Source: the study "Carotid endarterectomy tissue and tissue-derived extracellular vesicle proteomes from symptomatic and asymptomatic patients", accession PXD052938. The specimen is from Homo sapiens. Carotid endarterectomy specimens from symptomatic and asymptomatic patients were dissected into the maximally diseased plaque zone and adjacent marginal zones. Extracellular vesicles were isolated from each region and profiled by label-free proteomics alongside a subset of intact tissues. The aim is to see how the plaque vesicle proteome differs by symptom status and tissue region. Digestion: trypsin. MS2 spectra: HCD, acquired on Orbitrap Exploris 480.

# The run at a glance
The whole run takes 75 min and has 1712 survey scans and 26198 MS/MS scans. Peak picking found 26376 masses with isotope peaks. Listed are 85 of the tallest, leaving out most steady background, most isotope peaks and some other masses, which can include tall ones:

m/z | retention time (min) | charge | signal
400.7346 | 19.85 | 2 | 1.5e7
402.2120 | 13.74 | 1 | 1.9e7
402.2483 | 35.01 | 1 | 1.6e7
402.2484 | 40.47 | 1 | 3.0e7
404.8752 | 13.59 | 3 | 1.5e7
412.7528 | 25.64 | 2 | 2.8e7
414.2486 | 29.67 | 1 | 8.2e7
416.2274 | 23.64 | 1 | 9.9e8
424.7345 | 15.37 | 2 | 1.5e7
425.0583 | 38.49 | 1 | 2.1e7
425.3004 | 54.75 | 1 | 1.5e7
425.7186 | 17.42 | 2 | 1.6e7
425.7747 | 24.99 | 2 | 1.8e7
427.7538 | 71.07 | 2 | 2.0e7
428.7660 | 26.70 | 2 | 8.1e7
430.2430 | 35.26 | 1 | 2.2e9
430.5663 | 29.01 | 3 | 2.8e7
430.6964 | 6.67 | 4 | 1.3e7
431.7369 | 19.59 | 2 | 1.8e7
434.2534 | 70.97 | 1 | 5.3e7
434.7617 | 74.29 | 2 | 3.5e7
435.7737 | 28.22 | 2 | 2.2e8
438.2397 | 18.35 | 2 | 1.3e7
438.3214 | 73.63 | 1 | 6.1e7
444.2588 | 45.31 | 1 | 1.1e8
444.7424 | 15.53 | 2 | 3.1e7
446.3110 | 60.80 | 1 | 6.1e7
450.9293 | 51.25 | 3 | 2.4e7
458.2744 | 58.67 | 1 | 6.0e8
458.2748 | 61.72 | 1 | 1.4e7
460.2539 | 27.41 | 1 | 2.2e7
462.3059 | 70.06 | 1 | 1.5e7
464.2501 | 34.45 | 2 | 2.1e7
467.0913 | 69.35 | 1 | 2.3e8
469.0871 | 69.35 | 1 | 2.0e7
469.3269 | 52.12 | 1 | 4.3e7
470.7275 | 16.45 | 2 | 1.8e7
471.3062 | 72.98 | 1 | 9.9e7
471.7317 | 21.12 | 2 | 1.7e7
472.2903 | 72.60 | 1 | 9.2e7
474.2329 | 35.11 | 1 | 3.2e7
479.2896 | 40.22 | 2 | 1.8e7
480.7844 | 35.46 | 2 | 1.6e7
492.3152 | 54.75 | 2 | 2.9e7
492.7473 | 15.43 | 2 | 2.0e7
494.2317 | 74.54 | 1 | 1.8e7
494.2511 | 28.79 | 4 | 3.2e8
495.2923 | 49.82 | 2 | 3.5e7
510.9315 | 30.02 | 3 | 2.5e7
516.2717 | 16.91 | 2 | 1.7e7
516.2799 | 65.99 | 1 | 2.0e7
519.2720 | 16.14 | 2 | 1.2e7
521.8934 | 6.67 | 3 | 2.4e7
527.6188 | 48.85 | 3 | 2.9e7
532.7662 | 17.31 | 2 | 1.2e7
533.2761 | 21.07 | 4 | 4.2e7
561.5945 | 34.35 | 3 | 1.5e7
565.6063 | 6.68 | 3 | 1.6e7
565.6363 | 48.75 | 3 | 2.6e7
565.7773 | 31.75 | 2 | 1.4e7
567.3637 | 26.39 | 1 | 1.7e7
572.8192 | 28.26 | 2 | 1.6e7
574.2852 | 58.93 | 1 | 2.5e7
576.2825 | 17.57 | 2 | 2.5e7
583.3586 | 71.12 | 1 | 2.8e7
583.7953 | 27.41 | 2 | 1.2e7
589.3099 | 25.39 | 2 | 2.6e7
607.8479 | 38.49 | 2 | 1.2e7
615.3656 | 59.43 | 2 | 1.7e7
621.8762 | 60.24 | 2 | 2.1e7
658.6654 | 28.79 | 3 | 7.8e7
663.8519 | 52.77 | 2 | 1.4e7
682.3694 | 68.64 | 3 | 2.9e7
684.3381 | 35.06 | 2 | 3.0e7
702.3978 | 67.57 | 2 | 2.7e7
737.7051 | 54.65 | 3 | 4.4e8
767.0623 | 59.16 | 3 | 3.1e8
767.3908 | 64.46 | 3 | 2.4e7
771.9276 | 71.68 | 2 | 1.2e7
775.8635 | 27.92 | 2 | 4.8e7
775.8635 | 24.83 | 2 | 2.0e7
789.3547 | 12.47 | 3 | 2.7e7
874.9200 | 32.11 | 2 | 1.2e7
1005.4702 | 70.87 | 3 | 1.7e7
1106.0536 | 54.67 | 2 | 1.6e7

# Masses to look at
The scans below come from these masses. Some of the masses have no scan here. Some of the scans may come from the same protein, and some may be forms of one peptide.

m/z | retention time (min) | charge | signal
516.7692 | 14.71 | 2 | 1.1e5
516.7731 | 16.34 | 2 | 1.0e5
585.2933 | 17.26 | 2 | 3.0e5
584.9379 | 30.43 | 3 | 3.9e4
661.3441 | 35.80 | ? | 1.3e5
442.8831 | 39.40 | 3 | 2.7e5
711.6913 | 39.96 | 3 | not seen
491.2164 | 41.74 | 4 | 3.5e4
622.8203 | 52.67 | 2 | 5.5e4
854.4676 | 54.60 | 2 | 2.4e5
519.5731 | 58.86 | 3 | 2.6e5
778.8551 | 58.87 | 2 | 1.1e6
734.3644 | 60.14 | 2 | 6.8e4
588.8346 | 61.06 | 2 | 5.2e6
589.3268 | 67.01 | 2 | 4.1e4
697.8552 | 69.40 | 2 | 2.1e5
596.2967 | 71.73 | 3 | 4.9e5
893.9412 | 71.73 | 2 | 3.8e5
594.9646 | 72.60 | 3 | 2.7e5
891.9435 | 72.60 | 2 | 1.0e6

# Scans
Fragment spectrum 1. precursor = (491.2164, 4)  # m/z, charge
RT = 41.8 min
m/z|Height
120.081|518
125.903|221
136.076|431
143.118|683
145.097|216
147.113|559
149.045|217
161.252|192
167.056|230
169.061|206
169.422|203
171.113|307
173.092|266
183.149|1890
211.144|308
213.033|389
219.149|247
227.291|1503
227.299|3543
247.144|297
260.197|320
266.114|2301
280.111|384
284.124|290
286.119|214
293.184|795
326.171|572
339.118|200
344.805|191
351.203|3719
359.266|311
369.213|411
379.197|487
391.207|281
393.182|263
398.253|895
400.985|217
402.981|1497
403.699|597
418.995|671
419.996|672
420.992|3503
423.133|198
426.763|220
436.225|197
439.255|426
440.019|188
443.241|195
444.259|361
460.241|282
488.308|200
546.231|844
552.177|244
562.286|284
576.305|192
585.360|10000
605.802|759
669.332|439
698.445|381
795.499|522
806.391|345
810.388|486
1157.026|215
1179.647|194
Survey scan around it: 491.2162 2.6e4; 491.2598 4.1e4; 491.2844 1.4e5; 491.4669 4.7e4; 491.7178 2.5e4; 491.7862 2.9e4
Peptide: C[+57.0215]FDEEASGFIHEDHLR
Assignment confidence: 90%
Other possibilities: nothing close
From: Myosin regulatory light polypeptide 9 (MYL9, P24844)
Identified fragments: 669.332 y5, 806.391 y6 +H, 403.699 y6^2, 460.241 y7^2 +I, 562.286 y9^2 +GF, 605.802 y10^2 +S, 423.133 b3 +C[+57.0215]FD, 552.177 b4 +E, 280.111 a2, 120.081 immonium F

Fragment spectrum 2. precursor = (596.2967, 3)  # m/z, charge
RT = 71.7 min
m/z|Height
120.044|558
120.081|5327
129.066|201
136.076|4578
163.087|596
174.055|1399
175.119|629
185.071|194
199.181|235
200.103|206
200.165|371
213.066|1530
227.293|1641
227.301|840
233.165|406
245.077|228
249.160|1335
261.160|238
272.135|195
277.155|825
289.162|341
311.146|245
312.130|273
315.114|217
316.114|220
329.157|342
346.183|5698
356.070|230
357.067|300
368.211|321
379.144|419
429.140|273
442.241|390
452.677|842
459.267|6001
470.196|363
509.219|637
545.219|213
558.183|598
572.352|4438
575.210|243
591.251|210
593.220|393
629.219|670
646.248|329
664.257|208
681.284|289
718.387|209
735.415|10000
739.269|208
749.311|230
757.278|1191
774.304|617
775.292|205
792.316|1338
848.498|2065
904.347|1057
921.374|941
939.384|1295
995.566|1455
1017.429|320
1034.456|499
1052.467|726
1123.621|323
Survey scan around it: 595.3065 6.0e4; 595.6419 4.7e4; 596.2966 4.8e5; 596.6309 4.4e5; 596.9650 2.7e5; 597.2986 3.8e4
Peptide: W[+3.9949]GTDEAQFIYILGNR
Assignment confidence: 90%
Other possibilities: nothing close
From: Annexin A6 (ANXA6, P08133)
Identified fragments: 175.119 y1 +R, 289.162 y2 +N, 346.183 y3 +G, 459.267 y4 +L, 572.352 y5 +I, 735.415 y6 +Y, 368.211 y6^2, 848.498 y7 +I, 995.566 y8 +F, 1123.621 y9 +Q, 593.220 b5, 664.257 b6 +A, 792.316 b7 +Q, 939.384 b8 +F, 1052.467 b9 +I, 272.135 y2-NH3, 329.157 y3-NH3, 442.241 y4-NH3, 718.387 y6-NH3, 575.210 b5-H2O, 646.248 b6-H2O, 774.304 b7-H2O, 775.292 b7-NH3, 921.374 b8-H2O, 1034.456 b9-H2O, 163.087 a1, 200.103 int. AQ, 233.165 int. FI-CO, 245.077 int. DE, 249.160 int. IY-CO, 261.160 int. FI, 277.155 int. IY, 316.114 int. DEA, 120.081 immonium F, 136.076 immonium Y

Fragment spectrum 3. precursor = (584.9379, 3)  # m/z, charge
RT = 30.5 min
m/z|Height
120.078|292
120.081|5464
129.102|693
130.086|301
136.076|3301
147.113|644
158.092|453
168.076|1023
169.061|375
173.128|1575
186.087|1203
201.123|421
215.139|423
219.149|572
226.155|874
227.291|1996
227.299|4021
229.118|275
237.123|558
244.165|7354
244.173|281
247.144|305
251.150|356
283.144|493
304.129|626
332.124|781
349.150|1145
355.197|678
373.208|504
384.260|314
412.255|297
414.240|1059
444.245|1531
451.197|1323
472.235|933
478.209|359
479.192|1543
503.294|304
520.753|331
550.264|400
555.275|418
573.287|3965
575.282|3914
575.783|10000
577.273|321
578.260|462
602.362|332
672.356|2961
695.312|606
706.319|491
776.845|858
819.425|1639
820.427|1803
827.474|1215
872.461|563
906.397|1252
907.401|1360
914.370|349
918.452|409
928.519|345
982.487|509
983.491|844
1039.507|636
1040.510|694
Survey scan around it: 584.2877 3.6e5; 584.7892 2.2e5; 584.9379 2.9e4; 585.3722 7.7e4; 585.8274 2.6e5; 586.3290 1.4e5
Peptide: SLYSM[+15.9949]IKN[+0.9840]DTSGEYK
Assignment confidence: 35%
Other possibilities: something else (prob. 65%)
From: Annexin A6 (ANXA6, P08133), if the peptide is right
Identified fragments: 147.113 y1 +K, 914.370 y8, 695.312 y12^2, 776.845 y13^2 +Y, 201.123 b2 +SL, 129.102 y1-H2O, 130.086 y1-NH3, 173.128 a2, 136.076 immonium Y

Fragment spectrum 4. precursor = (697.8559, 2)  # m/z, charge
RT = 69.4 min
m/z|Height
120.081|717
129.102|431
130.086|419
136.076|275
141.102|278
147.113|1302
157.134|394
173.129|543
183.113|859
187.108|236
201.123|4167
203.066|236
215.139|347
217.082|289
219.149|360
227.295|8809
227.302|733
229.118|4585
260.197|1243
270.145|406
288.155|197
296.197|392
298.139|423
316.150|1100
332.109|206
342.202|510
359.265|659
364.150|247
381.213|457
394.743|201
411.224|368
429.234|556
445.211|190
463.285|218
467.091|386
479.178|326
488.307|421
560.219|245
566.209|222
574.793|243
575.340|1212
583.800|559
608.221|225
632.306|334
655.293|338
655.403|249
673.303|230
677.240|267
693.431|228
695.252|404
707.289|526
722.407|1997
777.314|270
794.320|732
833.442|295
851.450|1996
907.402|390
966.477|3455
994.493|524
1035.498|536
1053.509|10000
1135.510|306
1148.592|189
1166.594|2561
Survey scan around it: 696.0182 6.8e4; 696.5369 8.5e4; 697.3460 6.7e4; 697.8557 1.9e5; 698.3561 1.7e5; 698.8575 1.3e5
Peptide: LDISDEFSEVIK
Assignment confidence: 99%
Other possibilities: nothing close
From: EH domain-containing protein 1 (EHD1, Q9H4M9) (or a close relative)
Identified fragments: 147.113 y1 +K, 260.197 y2 +I, 359.265 y3 +V, 488.307 y4 +E, 575.340 y5 +S, 722.407 y6 +F, 851.450 y7 +E, 966.477 y8 +D, 1053.509 y9 +S, 1166.594 y10 +I, 583.800 y10^2, 229.118 b2 +LD, 342.202 b3 +I, 429.234 b4 +S, 673.303 b6 +DE, 907.402 b8 +FS, 1135.510 b10 +EV, 129.102 y1-H2O, 130.086 y1-NH3, 833.442 y7-H2O, 1035.498 y9-H2O, 1148.592 y10-H2O, 574.793 y10-H2O^2, 632.306 y11-H2O^2, 411.224 b4-H2O, 655.293 b6-H2O, 201.123 a2, 203.066 int. SD, 217.082 int. SE, 298.139 int. DIS-H2O, 316.150 int. DIS, 332.109 int. SDE, 364.150 int. EFS, 479.178 int. SDEF, 120.081 immonium F

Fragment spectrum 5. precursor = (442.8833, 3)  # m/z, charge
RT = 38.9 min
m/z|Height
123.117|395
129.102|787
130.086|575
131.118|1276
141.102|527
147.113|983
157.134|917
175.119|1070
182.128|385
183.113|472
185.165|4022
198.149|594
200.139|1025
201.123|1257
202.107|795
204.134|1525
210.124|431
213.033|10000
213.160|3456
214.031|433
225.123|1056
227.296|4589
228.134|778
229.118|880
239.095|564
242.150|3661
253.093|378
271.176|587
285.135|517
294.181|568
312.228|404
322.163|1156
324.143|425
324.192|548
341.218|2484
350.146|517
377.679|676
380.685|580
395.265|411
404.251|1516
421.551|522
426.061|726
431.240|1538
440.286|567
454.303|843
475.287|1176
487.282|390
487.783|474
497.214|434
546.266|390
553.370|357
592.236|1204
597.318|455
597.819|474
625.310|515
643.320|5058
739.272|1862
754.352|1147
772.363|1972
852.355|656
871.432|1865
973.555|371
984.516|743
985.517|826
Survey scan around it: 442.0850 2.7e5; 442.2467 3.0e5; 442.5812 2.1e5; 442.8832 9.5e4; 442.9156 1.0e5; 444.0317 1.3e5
Peptide: ED[-18.0106]LHDM[+15.9949]LASLGK
Assignment confidence: 15%
Other possibilities: EDLHD[-18.0106]M[+15.9949]LASLGK (prob. 15%); E[-18.0106]DLHDM[+15.9949]LASLGK (prob. 10%); something else (prob. 60%)
Same sequence; the site is what is uncertain.
From: Myosin regulatory light polypeptide 9 (MYL9, P24844) (or a close relative), if the peptide is right
Identified fragments (first sequence): 147.113 y1 +K, 204.134 y2 +G, 404.251 y4 +SL, 475.287 y5 +A, 592.236 b5, 739.272 b6 +M[+15.9949], 852.355 b7 +L, 129.102 y1-H2O, 130.086 y1-NH3, 421.551 precursor-CH4SO^3

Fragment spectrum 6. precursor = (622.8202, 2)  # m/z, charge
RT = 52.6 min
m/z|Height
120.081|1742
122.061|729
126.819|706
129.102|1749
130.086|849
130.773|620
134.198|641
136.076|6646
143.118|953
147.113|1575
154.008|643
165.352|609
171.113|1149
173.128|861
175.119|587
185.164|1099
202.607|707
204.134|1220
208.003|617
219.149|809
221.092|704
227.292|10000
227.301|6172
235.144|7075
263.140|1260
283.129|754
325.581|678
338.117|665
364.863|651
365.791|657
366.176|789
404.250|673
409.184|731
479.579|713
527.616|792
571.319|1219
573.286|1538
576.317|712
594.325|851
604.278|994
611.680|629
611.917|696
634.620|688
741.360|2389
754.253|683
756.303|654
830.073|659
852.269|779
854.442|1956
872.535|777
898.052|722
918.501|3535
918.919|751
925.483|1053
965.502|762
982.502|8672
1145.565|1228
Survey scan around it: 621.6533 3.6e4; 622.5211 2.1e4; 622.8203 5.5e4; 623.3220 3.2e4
Peptide: VYGALM[+15.9949]W[+3.9949]SLGK
Assignment confidence: 90%
Other possibilities: nothing close
From: EH domain-containing protein 1 (EHD1, Q9H4M9) (or a close relative)
Identified fragments: 147.113 y1 +K, 204.134 y2 +G, 404.250 y4 +SL, 594.325 y5 +W[+3.9949], 741.360 y6 +M[+15.9949], 854.442 y7 +L, 925.483 y8 +A, 982.502 y9 +G, 1145.565 y10 +Y, 573.286 y10^2, 263.140 b2 +VY, 129.102 y1-H2O, 130.086 y1-NH3, 576.317 y5-H2O, 918.501 y9-CH4SO, 235.144 a2, 143.118 int. LG-CO, 171.113 int. LG, 221.092 int. YG, 338.117 int. M[+15.9949]W[+3.9949], 136.076 immonium Y

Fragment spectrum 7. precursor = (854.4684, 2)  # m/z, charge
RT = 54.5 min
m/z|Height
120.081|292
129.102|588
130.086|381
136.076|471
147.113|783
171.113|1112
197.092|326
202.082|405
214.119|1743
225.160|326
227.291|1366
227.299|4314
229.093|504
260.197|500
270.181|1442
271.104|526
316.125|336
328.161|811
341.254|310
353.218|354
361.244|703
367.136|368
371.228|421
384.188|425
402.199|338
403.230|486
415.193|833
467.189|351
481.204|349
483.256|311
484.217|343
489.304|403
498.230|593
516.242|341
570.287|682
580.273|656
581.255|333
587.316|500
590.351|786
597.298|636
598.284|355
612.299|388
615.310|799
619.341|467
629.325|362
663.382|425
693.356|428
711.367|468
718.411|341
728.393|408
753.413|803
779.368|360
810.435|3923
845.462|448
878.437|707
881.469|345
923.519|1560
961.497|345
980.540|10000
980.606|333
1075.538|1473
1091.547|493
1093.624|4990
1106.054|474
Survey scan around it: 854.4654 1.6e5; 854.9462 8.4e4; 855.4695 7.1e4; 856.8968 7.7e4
Peptide: VNNSSLIGLGYTQTLK
Assignment confidence: 99%
Other possibilities: nothing close
From: Non-selective voltage-gated ion channel VDAC1 (VDAC1, P21796)
Identified fragments: 147.113 y1 +K, 260.197 y2 +L, 361.244 y3 +T, 489.304 y4 +Q, 590.351 y5 +T, 753.413 y6 +Y, 810.435 y7 +G, 923.519 y8 +L, 980.540 y9 +G, 1093.624 y10 +I, 214.119 b2 +VN, 328.161 b3 +N, 415.193 b4 +S, 615.310 b6 +SL, 728.393 b7 +I, 129.102 y1-H2O, 130.086 y1-NH3, 197.092 b2-NH3, 484.217 b5-H2O, 597.298 b6-H2O, 598.284 b6-NH3, 711.367 b7-NH3, 881.469 b9-NH3, 587.316 a6, 845.462 precursor-H2O^2, 171.113 int. IG, 202.082 int. NS, 229.093 int. NN, 316.125 int. NNS, 371.228 int. SLIG, 402.199 int. NSSL, 136.076 immonium Y

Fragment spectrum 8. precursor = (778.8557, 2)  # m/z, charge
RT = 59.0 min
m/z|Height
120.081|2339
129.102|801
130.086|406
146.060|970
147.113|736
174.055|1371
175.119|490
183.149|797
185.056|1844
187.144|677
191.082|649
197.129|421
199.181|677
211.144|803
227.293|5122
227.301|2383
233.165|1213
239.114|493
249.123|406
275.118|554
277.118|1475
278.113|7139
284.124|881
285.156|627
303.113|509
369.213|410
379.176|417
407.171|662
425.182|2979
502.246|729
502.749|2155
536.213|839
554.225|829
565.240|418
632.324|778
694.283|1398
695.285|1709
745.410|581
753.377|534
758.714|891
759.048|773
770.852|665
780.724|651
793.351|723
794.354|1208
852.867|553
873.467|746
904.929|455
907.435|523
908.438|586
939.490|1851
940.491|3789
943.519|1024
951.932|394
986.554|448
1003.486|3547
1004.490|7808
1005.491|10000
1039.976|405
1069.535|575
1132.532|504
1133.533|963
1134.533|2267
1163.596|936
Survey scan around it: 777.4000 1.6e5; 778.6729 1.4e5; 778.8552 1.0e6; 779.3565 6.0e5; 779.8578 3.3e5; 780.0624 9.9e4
Peptide: SW[+3.9949]FEPLVEDM[+15.9949]QR
Assignment confidence: 90%
Other possibilities: nothing close
From: Apolipoprotein E (APOE, P02649)
Identified fragments: 175.119 y1 +R, 565.240 y4 +DM[+15.9949]Q, 694.283 y5 +E, 793.351 y6 +V, 1003.486 y8 +PL, 502.246 y8^2, 1132.532 y9 +E, 278.113 b2 +SW[+3.9949], 425.182 b3 +F, 554.225 b4 +E, 939.490 y8-CH4SO, 407.171 b3-H2O, 536.213 b4-H2O, 120.081 immonium F

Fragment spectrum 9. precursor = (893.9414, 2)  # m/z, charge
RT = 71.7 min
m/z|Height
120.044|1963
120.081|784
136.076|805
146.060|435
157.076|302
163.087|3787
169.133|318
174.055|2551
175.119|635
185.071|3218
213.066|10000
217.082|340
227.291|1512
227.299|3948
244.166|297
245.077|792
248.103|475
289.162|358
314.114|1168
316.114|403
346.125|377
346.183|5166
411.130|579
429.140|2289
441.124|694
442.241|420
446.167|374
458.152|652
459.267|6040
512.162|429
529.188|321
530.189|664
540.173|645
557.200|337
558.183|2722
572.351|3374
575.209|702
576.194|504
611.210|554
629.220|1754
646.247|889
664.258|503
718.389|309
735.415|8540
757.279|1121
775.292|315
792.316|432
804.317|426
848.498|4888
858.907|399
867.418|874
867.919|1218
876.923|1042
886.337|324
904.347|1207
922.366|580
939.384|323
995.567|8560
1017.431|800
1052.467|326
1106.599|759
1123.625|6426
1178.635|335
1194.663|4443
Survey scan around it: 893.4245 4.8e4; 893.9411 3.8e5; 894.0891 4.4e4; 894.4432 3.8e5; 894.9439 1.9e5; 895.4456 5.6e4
The same neutral mass as scan 2, at another charge and at about the same time. The peaks in common include scan 2's y2, y3, y4, y5, y6, y7, y8 and y9.
Peptide: W[+3.9949]GTDEAQFIYILGNR
Assignment confidence: 90%
Other possibilities: nothing close
From: Annexin A6 (ANXA6, P08133)
Identified fragments: 175.119 y1 +R, 289.162 y2 +N, 346.183 y3 +G, 459.267 y4 +L, 572.351 y5 +I, 735.415 y6 +Y, 848.498 y7 +I, 995.567 y8 +F, 1123.625 y9 +Q, 1194.663 y10 +A, 248.103 b2 +W[+3.9949]G, 664.258 b6, 792.316 b7 +Q, 939.384 b8 +F, 1052.467 b9 +I, 442.241 y4-NH3, 718.389 y6-NH3, 1106.599 y9-NH3, 446.167 b4-H2O, 575.209 b5-H2O, 646.247 b6-H2O, 775.292 b7-NH3, 922.366 b8-NH3, 163.087 a1, 217.082 int. TD, 245.077 int. DE, 316.114 int. DEA, 346.125 int. TDE, 120.081 immonium F, 136.076 immonium Y

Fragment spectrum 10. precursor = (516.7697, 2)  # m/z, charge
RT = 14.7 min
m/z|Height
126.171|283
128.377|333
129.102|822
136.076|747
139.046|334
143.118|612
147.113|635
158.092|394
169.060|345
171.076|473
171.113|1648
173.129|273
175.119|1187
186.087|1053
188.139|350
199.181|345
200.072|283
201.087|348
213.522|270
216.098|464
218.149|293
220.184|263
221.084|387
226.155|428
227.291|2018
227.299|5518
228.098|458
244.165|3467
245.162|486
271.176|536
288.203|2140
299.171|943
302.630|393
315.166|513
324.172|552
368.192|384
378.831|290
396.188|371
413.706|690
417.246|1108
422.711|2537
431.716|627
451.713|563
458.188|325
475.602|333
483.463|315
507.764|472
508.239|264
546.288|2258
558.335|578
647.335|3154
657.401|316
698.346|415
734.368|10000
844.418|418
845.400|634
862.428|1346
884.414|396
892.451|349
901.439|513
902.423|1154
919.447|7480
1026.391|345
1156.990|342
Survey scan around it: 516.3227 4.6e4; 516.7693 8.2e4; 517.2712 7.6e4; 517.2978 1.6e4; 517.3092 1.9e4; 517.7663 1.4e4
Peptide: LGQSTEELR
Assignment confidence: 99%
Other possibilities: nothing close
From: Apolipoprotein E (APOE, P02649)
Identified fragments: 175.119 y1 +R, 288.203 y2 +L, 417.246 y3 +E, 546.288 y4 +E, 647.335 y5 +T, 324.172 y5^2, 734.368 y6 +S, 862.428 y7 +Q, 431.716 y7^2, 919.447 y8 +G, 171.113 b2 +LG, 299.171 b3 +Q, 158.092 y1-NH3, 315.166 y5-H2O^2, 844.418 y7-H2O, 845.400 y7-NH3, 422.711 y7-H2O^2, 901.439 y8-H2O, 902.423 y8-NH3, 451.713 y8-NH3^2, 368.192 b4-H2O, 143.118 a2, 271.176 a3, 507.764 precursor-H2O^2, 186.087 int. GQ, 216.098 int. QS

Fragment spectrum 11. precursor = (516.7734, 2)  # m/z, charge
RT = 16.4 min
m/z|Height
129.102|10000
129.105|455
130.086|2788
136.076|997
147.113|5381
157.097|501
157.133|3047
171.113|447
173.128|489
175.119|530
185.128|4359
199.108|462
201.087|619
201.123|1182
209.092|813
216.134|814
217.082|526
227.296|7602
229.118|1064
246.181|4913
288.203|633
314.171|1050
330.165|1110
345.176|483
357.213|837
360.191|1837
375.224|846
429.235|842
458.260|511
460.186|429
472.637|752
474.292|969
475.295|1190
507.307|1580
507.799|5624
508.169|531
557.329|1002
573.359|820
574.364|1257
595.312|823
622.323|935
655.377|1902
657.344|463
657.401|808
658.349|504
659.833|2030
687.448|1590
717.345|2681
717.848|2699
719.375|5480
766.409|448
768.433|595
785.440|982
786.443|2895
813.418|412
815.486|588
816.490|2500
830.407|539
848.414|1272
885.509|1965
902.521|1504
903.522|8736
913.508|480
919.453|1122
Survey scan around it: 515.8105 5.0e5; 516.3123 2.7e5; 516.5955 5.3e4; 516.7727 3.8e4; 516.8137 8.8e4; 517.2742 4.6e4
Peptide: LAEPSQM[+15.9949]LK
Assignment confidence: 99%
Other possibilities: nothing close
From: Catenin beta-1 (CTNNB1, P35222)
Identified fragments: 147.113 y1 +K, 622.323 y5, 719.375 y6 +P, 360.191 y6^2, 848.414 y7 +E, 919.453 y8 +A, 185.128 b2 +LA, 314.171 b3 +E, 129.102 y1-H2O, 130.086 y1-NH3, 655.377 y6-CH4SO, 830.407 y7-H2O, 157.133 a2, 460.186 int. PSQM[+15.9949]
Likely interfering peptide: KSELVVEVK [z=2] - 216.134 b2, 246.181 y2, 345.176 b3, 375.224 y3, 458.260 b4, 474.292 y4, 557.329 b5, 573.359 y5, 785.440 b7, 815.486 y7, 902.521 y8

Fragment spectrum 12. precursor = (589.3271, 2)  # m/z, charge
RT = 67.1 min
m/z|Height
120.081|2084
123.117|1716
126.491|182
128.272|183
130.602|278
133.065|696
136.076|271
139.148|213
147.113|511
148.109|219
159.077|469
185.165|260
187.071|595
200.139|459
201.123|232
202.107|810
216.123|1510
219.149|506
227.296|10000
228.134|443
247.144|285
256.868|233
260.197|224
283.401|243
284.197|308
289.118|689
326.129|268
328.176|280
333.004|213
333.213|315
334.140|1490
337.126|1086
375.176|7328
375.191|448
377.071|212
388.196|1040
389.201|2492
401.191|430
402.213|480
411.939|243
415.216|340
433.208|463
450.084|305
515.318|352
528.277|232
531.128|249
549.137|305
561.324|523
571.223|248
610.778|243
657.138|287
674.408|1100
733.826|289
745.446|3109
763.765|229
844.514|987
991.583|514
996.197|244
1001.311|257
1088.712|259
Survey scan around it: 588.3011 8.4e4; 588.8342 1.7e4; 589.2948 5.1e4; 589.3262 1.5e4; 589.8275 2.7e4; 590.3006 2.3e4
Peptide: DAFVAIVQ[+0.9840]SVK
Assignment confidence: 98%
Other possibilities: nothing close
From: Annexin A6 (ANXA6, P08133)
Identified fragments: 147.113 y1 +K, 333.213 y3 +SV, 561.324 y5 +VQ[+0.9840], 674.408 y6 +I, 745.446 y7 +A, 844.514 y8 +V, 991.583 y9 +F, 187.071 b2 +DA, 334.140 b3 +F, 433.208 b4 +V, 159.077 a2, 284.197 int. VAI, 415.216 int. VQ[+0.9840]SV, 120.081 immonium F

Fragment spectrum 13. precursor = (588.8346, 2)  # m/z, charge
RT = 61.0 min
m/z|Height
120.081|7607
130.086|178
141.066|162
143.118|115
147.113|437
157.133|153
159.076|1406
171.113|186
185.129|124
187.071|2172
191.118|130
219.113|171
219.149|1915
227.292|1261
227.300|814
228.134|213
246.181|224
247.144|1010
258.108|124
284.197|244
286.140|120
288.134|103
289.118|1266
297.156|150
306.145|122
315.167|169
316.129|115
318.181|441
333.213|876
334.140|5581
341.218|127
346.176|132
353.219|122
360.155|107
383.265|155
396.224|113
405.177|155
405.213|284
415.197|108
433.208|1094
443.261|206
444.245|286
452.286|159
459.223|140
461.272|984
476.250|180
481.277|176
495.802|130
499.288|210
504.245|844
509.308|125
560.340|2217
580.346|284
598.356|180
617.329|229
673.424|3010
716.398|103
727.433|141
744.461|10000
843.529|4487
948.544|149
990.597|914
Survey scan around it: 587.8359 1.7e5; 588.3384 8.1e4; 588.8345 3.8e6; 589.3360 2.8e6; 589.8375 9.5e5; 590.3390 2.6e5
Compared with scan 12, this peptide measures about 0.98 Da lighter. Recurring here: that scan's b2, b3, b4, y1 and y3. Shifted by that mass: that scan's y5 to 560.340, y6 to 673.424, y7 to 744.461, y8 to 843.529, y9 to 990.597.
Peptide: DAFVAIVQSVK
Assignment confidence: 99%
Other possibilities: nothing close
From: Annexin A6 (ANXA6, P08133)
Identified fragments: 147.113 y1 +K, 246.181 y2 +V, 333.213 y3 +S, 461.272 y4 +Q, 560.340 y5 +V, 673.424 y6 +I, 744.461 y7 +A, 843.529 y8 +V, 990.597 y9 +F, 495.802 y9^2, 187.071 b2 +DA, 334.140 b3 +F, 433.208 b4 +V, 504.245 b5 +A, 617.329 b6 +I, 716.398 b7 +V, 130.086 y1-NH3, 443.261 y4-H2O, 444.245 y4-NH3, 727.433 y7-NH3, 316.129 b3-H2O, 415.197 b4-H2O, 159.076 a2, 306.145 a3, 405.213 a4, 476.250 a5, 143.118 int. VA-CO, 157.133 int. AI-CO, 171.113 int. VA, 185.129 int. AI, 191.118 int. AF-CO, 219.113 int. AF, 219.149 int. FV-CO, 228.134 int. VQ, 247.144 int. FV, 284.197 int. VAI, 297.156 int. VQS-H2O, 315.167 int. VQS, 318.181 int. AFV, 341.218 int. IVQ, 383.265 int. VAIV, 120.081 immonium F

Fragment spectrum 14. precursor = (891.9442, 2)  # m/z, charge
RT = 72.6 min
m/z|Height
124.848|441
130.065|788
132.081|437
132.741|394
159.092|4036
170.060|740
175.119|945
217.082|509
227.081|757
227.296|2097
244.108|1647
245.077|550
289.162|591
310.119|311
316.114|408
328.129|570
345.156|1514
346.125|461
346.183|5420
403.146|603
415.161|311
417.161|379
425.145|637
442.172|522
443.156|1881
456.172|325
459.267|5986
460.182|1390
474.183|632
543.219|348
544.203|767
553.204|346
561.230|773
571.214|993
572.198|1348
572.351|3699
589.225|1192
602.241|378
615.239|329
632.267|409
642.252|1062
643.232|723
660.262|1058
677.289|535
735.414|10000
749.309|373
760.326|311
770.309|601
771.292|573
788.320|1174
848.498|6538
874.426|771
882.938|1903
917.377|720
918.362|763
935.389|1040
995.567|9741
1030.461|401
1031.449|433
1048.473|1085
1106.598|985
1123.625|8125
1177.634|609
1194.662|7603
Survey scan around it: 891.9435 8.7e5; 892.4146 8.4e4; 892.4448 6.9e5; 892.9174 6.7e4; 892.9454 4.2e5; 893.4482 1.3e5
Relative to scan 9, this peptide measures about 3.99 Da lighter. Shared peaks include that scan's y3, y4, y5, y6, y7, y8, y9 and y10. Moved by the same mass: scan 9's b2 to 244.108, b6 to 660.262, b7 to 788.320, b8 to 935.389, b9 to 1048.473.
Peptide: WGTDEAQFIYILGNR
Assignment confidence: 99%
Other possibilities: nothing close
From: Annexin A6 (ANXA6, P08133)
Identified fragments: 175.119 y1 +R, 289.162 y2 +N, 346.183 y3 +G, 459.267 y4 +L, 572.351 y5 +I, 735.414 y6 +Y, 848.498 y7 +I, 995.567 y8 +F, 1123.625 y9 +Q, 1194.662 y10 +A, 244.108 b2 +WG, 345.156 b3 +T, 460.182 b4 +D, 589.225 b5 +E, 660.262 b6 +A, 788.320 b7 +Q, 935.389 b8 +F, 1048.473 b9 +I, 1106.598 y9-NH3, 1177.634 y10-NH3, 442.172 b4-H2O, 571.214 b5-H2O, 642.252 b6-H2O, 770.309 b7-H2O, 771.292 b7-NH3, 917.377 b8-H2O, 918.362 b8-NH3, 1030.461 b9-H2O, 1031.449 b9-NH3, 561.230 a5, 632.267 a6, 760.326 a7, 882.938 precursor-H2O^2, 217.082 int. TD, 245.077 int. DE, 316.114 int. DEA, 346.125 int. TDE, 403.146 int. GTDE, 417.161 int. TDEA, 159.092 immonium W

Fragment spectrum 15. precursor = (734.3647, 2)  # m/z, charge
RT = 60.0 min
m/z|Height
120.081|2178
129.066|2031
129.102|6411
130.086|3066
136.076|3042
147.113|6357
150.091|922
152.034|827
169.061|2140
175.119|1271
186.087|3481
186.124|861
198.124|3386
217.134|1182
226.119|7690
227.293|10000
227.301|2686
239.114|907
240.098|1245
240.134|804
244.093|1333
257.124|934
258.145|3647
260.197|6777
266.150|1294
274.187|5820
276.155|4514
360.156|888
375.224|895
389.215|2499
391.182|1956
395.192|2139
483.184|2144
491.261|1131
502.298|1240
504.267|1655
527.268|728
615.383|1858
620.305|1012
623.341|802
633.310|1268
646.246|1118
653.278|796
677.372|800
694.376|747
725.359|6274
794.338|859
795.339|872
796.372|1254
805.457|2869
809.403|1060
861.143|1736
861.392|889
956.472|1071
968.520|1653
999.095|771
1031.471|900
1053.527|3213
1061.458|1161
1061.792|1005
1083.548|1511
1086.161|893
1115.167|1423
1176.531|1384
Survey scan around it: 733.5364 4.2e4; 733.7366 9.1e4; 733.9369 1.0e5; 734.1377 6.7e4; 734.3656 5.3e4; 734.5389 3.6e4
Peptide: QQQDYW[+3.9949]LIDVR
Assignment confidence: 90%
Other possibilities: nothing close
From: Aminopeptidase N (ANPEP, P15144)
Identified fragments: 175.119 y1 +R, 274.187 y2 +V, 389.215 y3 +D, 502.298 y4 +I, 615.383 y5 +L, 805.457 y6 +W[+3.9949], 968.520 y7 +Y, 1083.548 y8 +D, 257.124 b2 +QQ, 239.114 b2-H2O, 240.098 b2-NH3, 483.184 b4-NH3, 646.246 b5-NH3, 1176.531 b9-H2O, 725.359 precursor-H2O^2, 136.076 immonium Y

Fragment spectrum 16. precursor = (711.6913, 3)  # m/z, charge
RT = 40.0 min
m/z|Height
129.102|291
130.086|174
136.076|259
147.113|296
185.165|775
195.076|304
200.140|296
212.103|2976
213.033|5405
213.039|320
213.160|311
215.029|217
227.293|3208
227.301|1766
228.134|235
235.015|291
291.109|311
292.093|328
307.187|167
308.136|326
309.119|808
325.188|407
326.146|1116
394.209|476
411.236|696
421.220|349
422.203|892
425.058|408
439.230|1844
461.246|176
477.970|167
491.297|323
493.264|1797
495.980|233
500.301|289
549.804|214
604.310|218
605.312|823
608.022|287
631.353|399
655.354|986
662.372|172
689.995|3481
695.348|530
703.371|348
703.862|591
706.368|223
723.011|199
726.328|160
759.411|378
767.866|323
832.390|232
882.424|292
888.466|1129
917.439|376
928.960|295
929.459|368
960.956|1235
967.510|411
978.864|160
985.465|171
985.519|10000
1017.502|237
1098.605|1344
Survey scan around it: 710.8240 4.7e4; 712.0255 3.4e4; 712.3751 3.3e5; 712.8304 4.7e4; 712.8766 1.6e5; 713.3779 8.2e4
Peptide: VLSAVEDRM[+15.9949]DELGAGIAQSR
Assignment confidence: 90%
Other possibilities: nothing close
From: E3 ubiquitin-protein ligase TRIM47 (TRIM47, Q96LD4)
Identified fragments: 461.246 y4, 631.353 y6 +GI, 759.411 y8 +GA, 767.866 y14^2, 832.390 y15^2 +E, 917.439 y17^2 +AV, 960.956 y18^2 +S, 213.160 b2 +VL, 1017.502 b9, 928.960 y18-CH4SO^2, 185.165 a2, 929.459 y18-CH4SO^2 isotope
Likely interfering peptide: NPNLPPETVDSLK [z=2] - 147.113 y1, 212.103 b2, 326.146 b3, 439.230 b4, 662.372 y6, 888.466 y8, 985.519 y9, 1098.605 y10

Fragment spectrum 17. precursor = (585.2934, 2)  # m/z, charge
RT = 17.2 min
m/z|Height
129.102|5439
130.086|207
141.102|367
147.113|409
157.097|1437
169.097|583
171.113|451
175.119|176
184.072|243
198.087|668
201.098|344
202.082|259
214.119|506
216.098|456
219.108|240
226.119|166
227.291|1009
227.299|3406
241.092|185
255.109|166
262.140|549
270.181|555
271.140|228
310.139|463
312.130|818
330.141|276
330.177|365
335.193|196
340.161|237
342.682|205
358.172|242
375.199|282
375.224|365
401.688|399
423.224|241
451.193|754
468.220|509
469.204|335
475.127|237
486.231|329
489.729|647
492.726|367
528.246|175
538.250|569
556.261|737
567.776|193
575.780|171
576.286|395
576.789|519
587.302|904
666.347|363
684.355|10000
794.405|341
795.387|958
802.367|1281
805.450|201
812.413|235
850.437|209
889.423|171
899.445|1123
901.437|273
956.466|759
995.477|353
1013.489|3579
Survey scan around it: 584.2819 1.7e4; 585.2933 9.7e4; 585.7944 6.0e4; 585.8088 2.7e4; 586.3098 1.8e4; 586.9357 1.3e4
Peptide: GVGGSQPPDIDK
Assignment confidence: 99%
Other possibilities: nothing close
From: Aminopeptidase N (ANPEP, P15144)
Identified fragments: 147.113 y1 +K, 262.140 y2 +D, 375.224 y3 +I, 587.302 y5 +PD, 684.355 y6 +P, 342.682 y6^2, 812.413 y7 +Q, 899.445 y8 +S, 956.466 y9 +G, 1013.489 y10 +G, 157.097 b2 +GV, 214.119 b3 +G, 271.140 b4 +G, 358.172 b5 +S, 486.231 b6 +Q, 130.086 y1-NH3, 666.347 y6-H2O, 794.405 y7-H2O, 795.387 y7-NH3, 995.477 y10-H2O, 340.161 b5-H2O, 468.220 b6-H2O, 469.204 b6-NH3, 129.102 a2, 330.177 a5, 576.286 precursor-H2O^2, 184.072 int. GGS-H2O, 198.087 int. SQ-H2O, 202.082 int. GGS, 216.098 int. SQ, 226.119 int. QP, 310.139 int. PPD, 330.141 int. GGSQ, 423.224 int. PPDI, 538.250 int. PPDID, 576.789 precursor-H2O^2 isotope

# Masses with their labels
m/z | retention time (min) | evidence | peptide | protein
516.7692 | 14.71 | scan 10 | LGQSTEELR | APOE
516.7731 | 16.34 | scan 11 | LAEPSQM[+15.9949]LK | CTNNB1
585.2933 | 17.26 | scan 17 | GVGGSQPPDIDK | ANPEP
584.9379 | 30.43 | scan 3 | SLYSM[+15.9949]IKN[+0.9840]DTSGEYK (only a guess) | ANXA6, if the peptide is right
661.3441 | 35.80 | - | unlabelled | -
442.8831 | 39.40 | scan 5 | ED[-18.0106]LHDM[+15.9949]LASLGK (only a guess) | MYL9 (or a close relative), if the peptide is right
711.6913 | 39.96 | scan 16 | VLSAVEDRM[+15.9949]DELGAGIAQSR | TRIM47
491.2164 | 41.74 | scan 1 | C[+57.0215]FDEEASGFIHEDHLR | MYL9
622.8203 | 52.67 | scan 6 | VYGALM[+15.9949]W[+3.9949]SLGK | EHD1 (or a close relative)
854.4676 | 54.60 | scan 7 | VNNSSLIGLGYTQTLK | VDAC1
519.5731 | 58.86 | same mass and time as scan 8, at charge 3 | SW[+3.9949]FEPLVEDM[+15.9949]QR | APOE
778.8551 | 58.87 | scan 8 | SW[+3.9949]FEPLVEDM[+15.9949]QR | APOE
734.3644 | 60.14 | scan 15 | QQQDYW[+3.9949]LIDVR | ANPEP
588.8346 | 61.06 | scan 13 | DAFVAIVQSVK | ANXA6
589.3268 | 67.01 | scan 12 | DAFVAIVQ[+0.9840]SVK | ANXA6
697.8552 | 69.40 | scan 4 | LDISDEFSEVIK | EHD1 (or a close relative)
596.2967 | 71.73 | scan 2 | W[+3.9949]GTDEAQFIYILGNR | ANXA6
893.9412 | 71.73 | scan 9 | W[+3.9949]GTDEAQFIYILGNR | ANXA6
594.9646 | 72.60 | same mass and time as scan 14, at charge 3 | WGTDEAQFIYILGNR | ANXA6
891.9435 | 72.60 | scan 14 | WGTDEAQFIYILGNR | ANXA6

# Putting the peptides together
- Scans 2, 9, 12, 13 and 14: 2 peptides of Annexin A6 (ANXA6, P08133). These scans cover residues 192-206 and 588-598 of its 673 residues. Scan 3 may belong here too.
- Scans 4 and 6: 2 peptides of EH domain-containing protein 1 (EHD1, Q9H4M9). These scans cover residues 194-205 and 232-242 of its 534 residues. Each could also come from a close relative.
- Scans 8 and 10: 2 peptides of Apolipoprotein E (APOE, P02649). These scans cover residues 144-152 and 281-292 of its 317 residues.
- Scans 15 and 17: 2 peptides of Aminopeptidase N (ANPEP, P15144). These scans cover residues 141-152 and 596-606 of its 967 residues.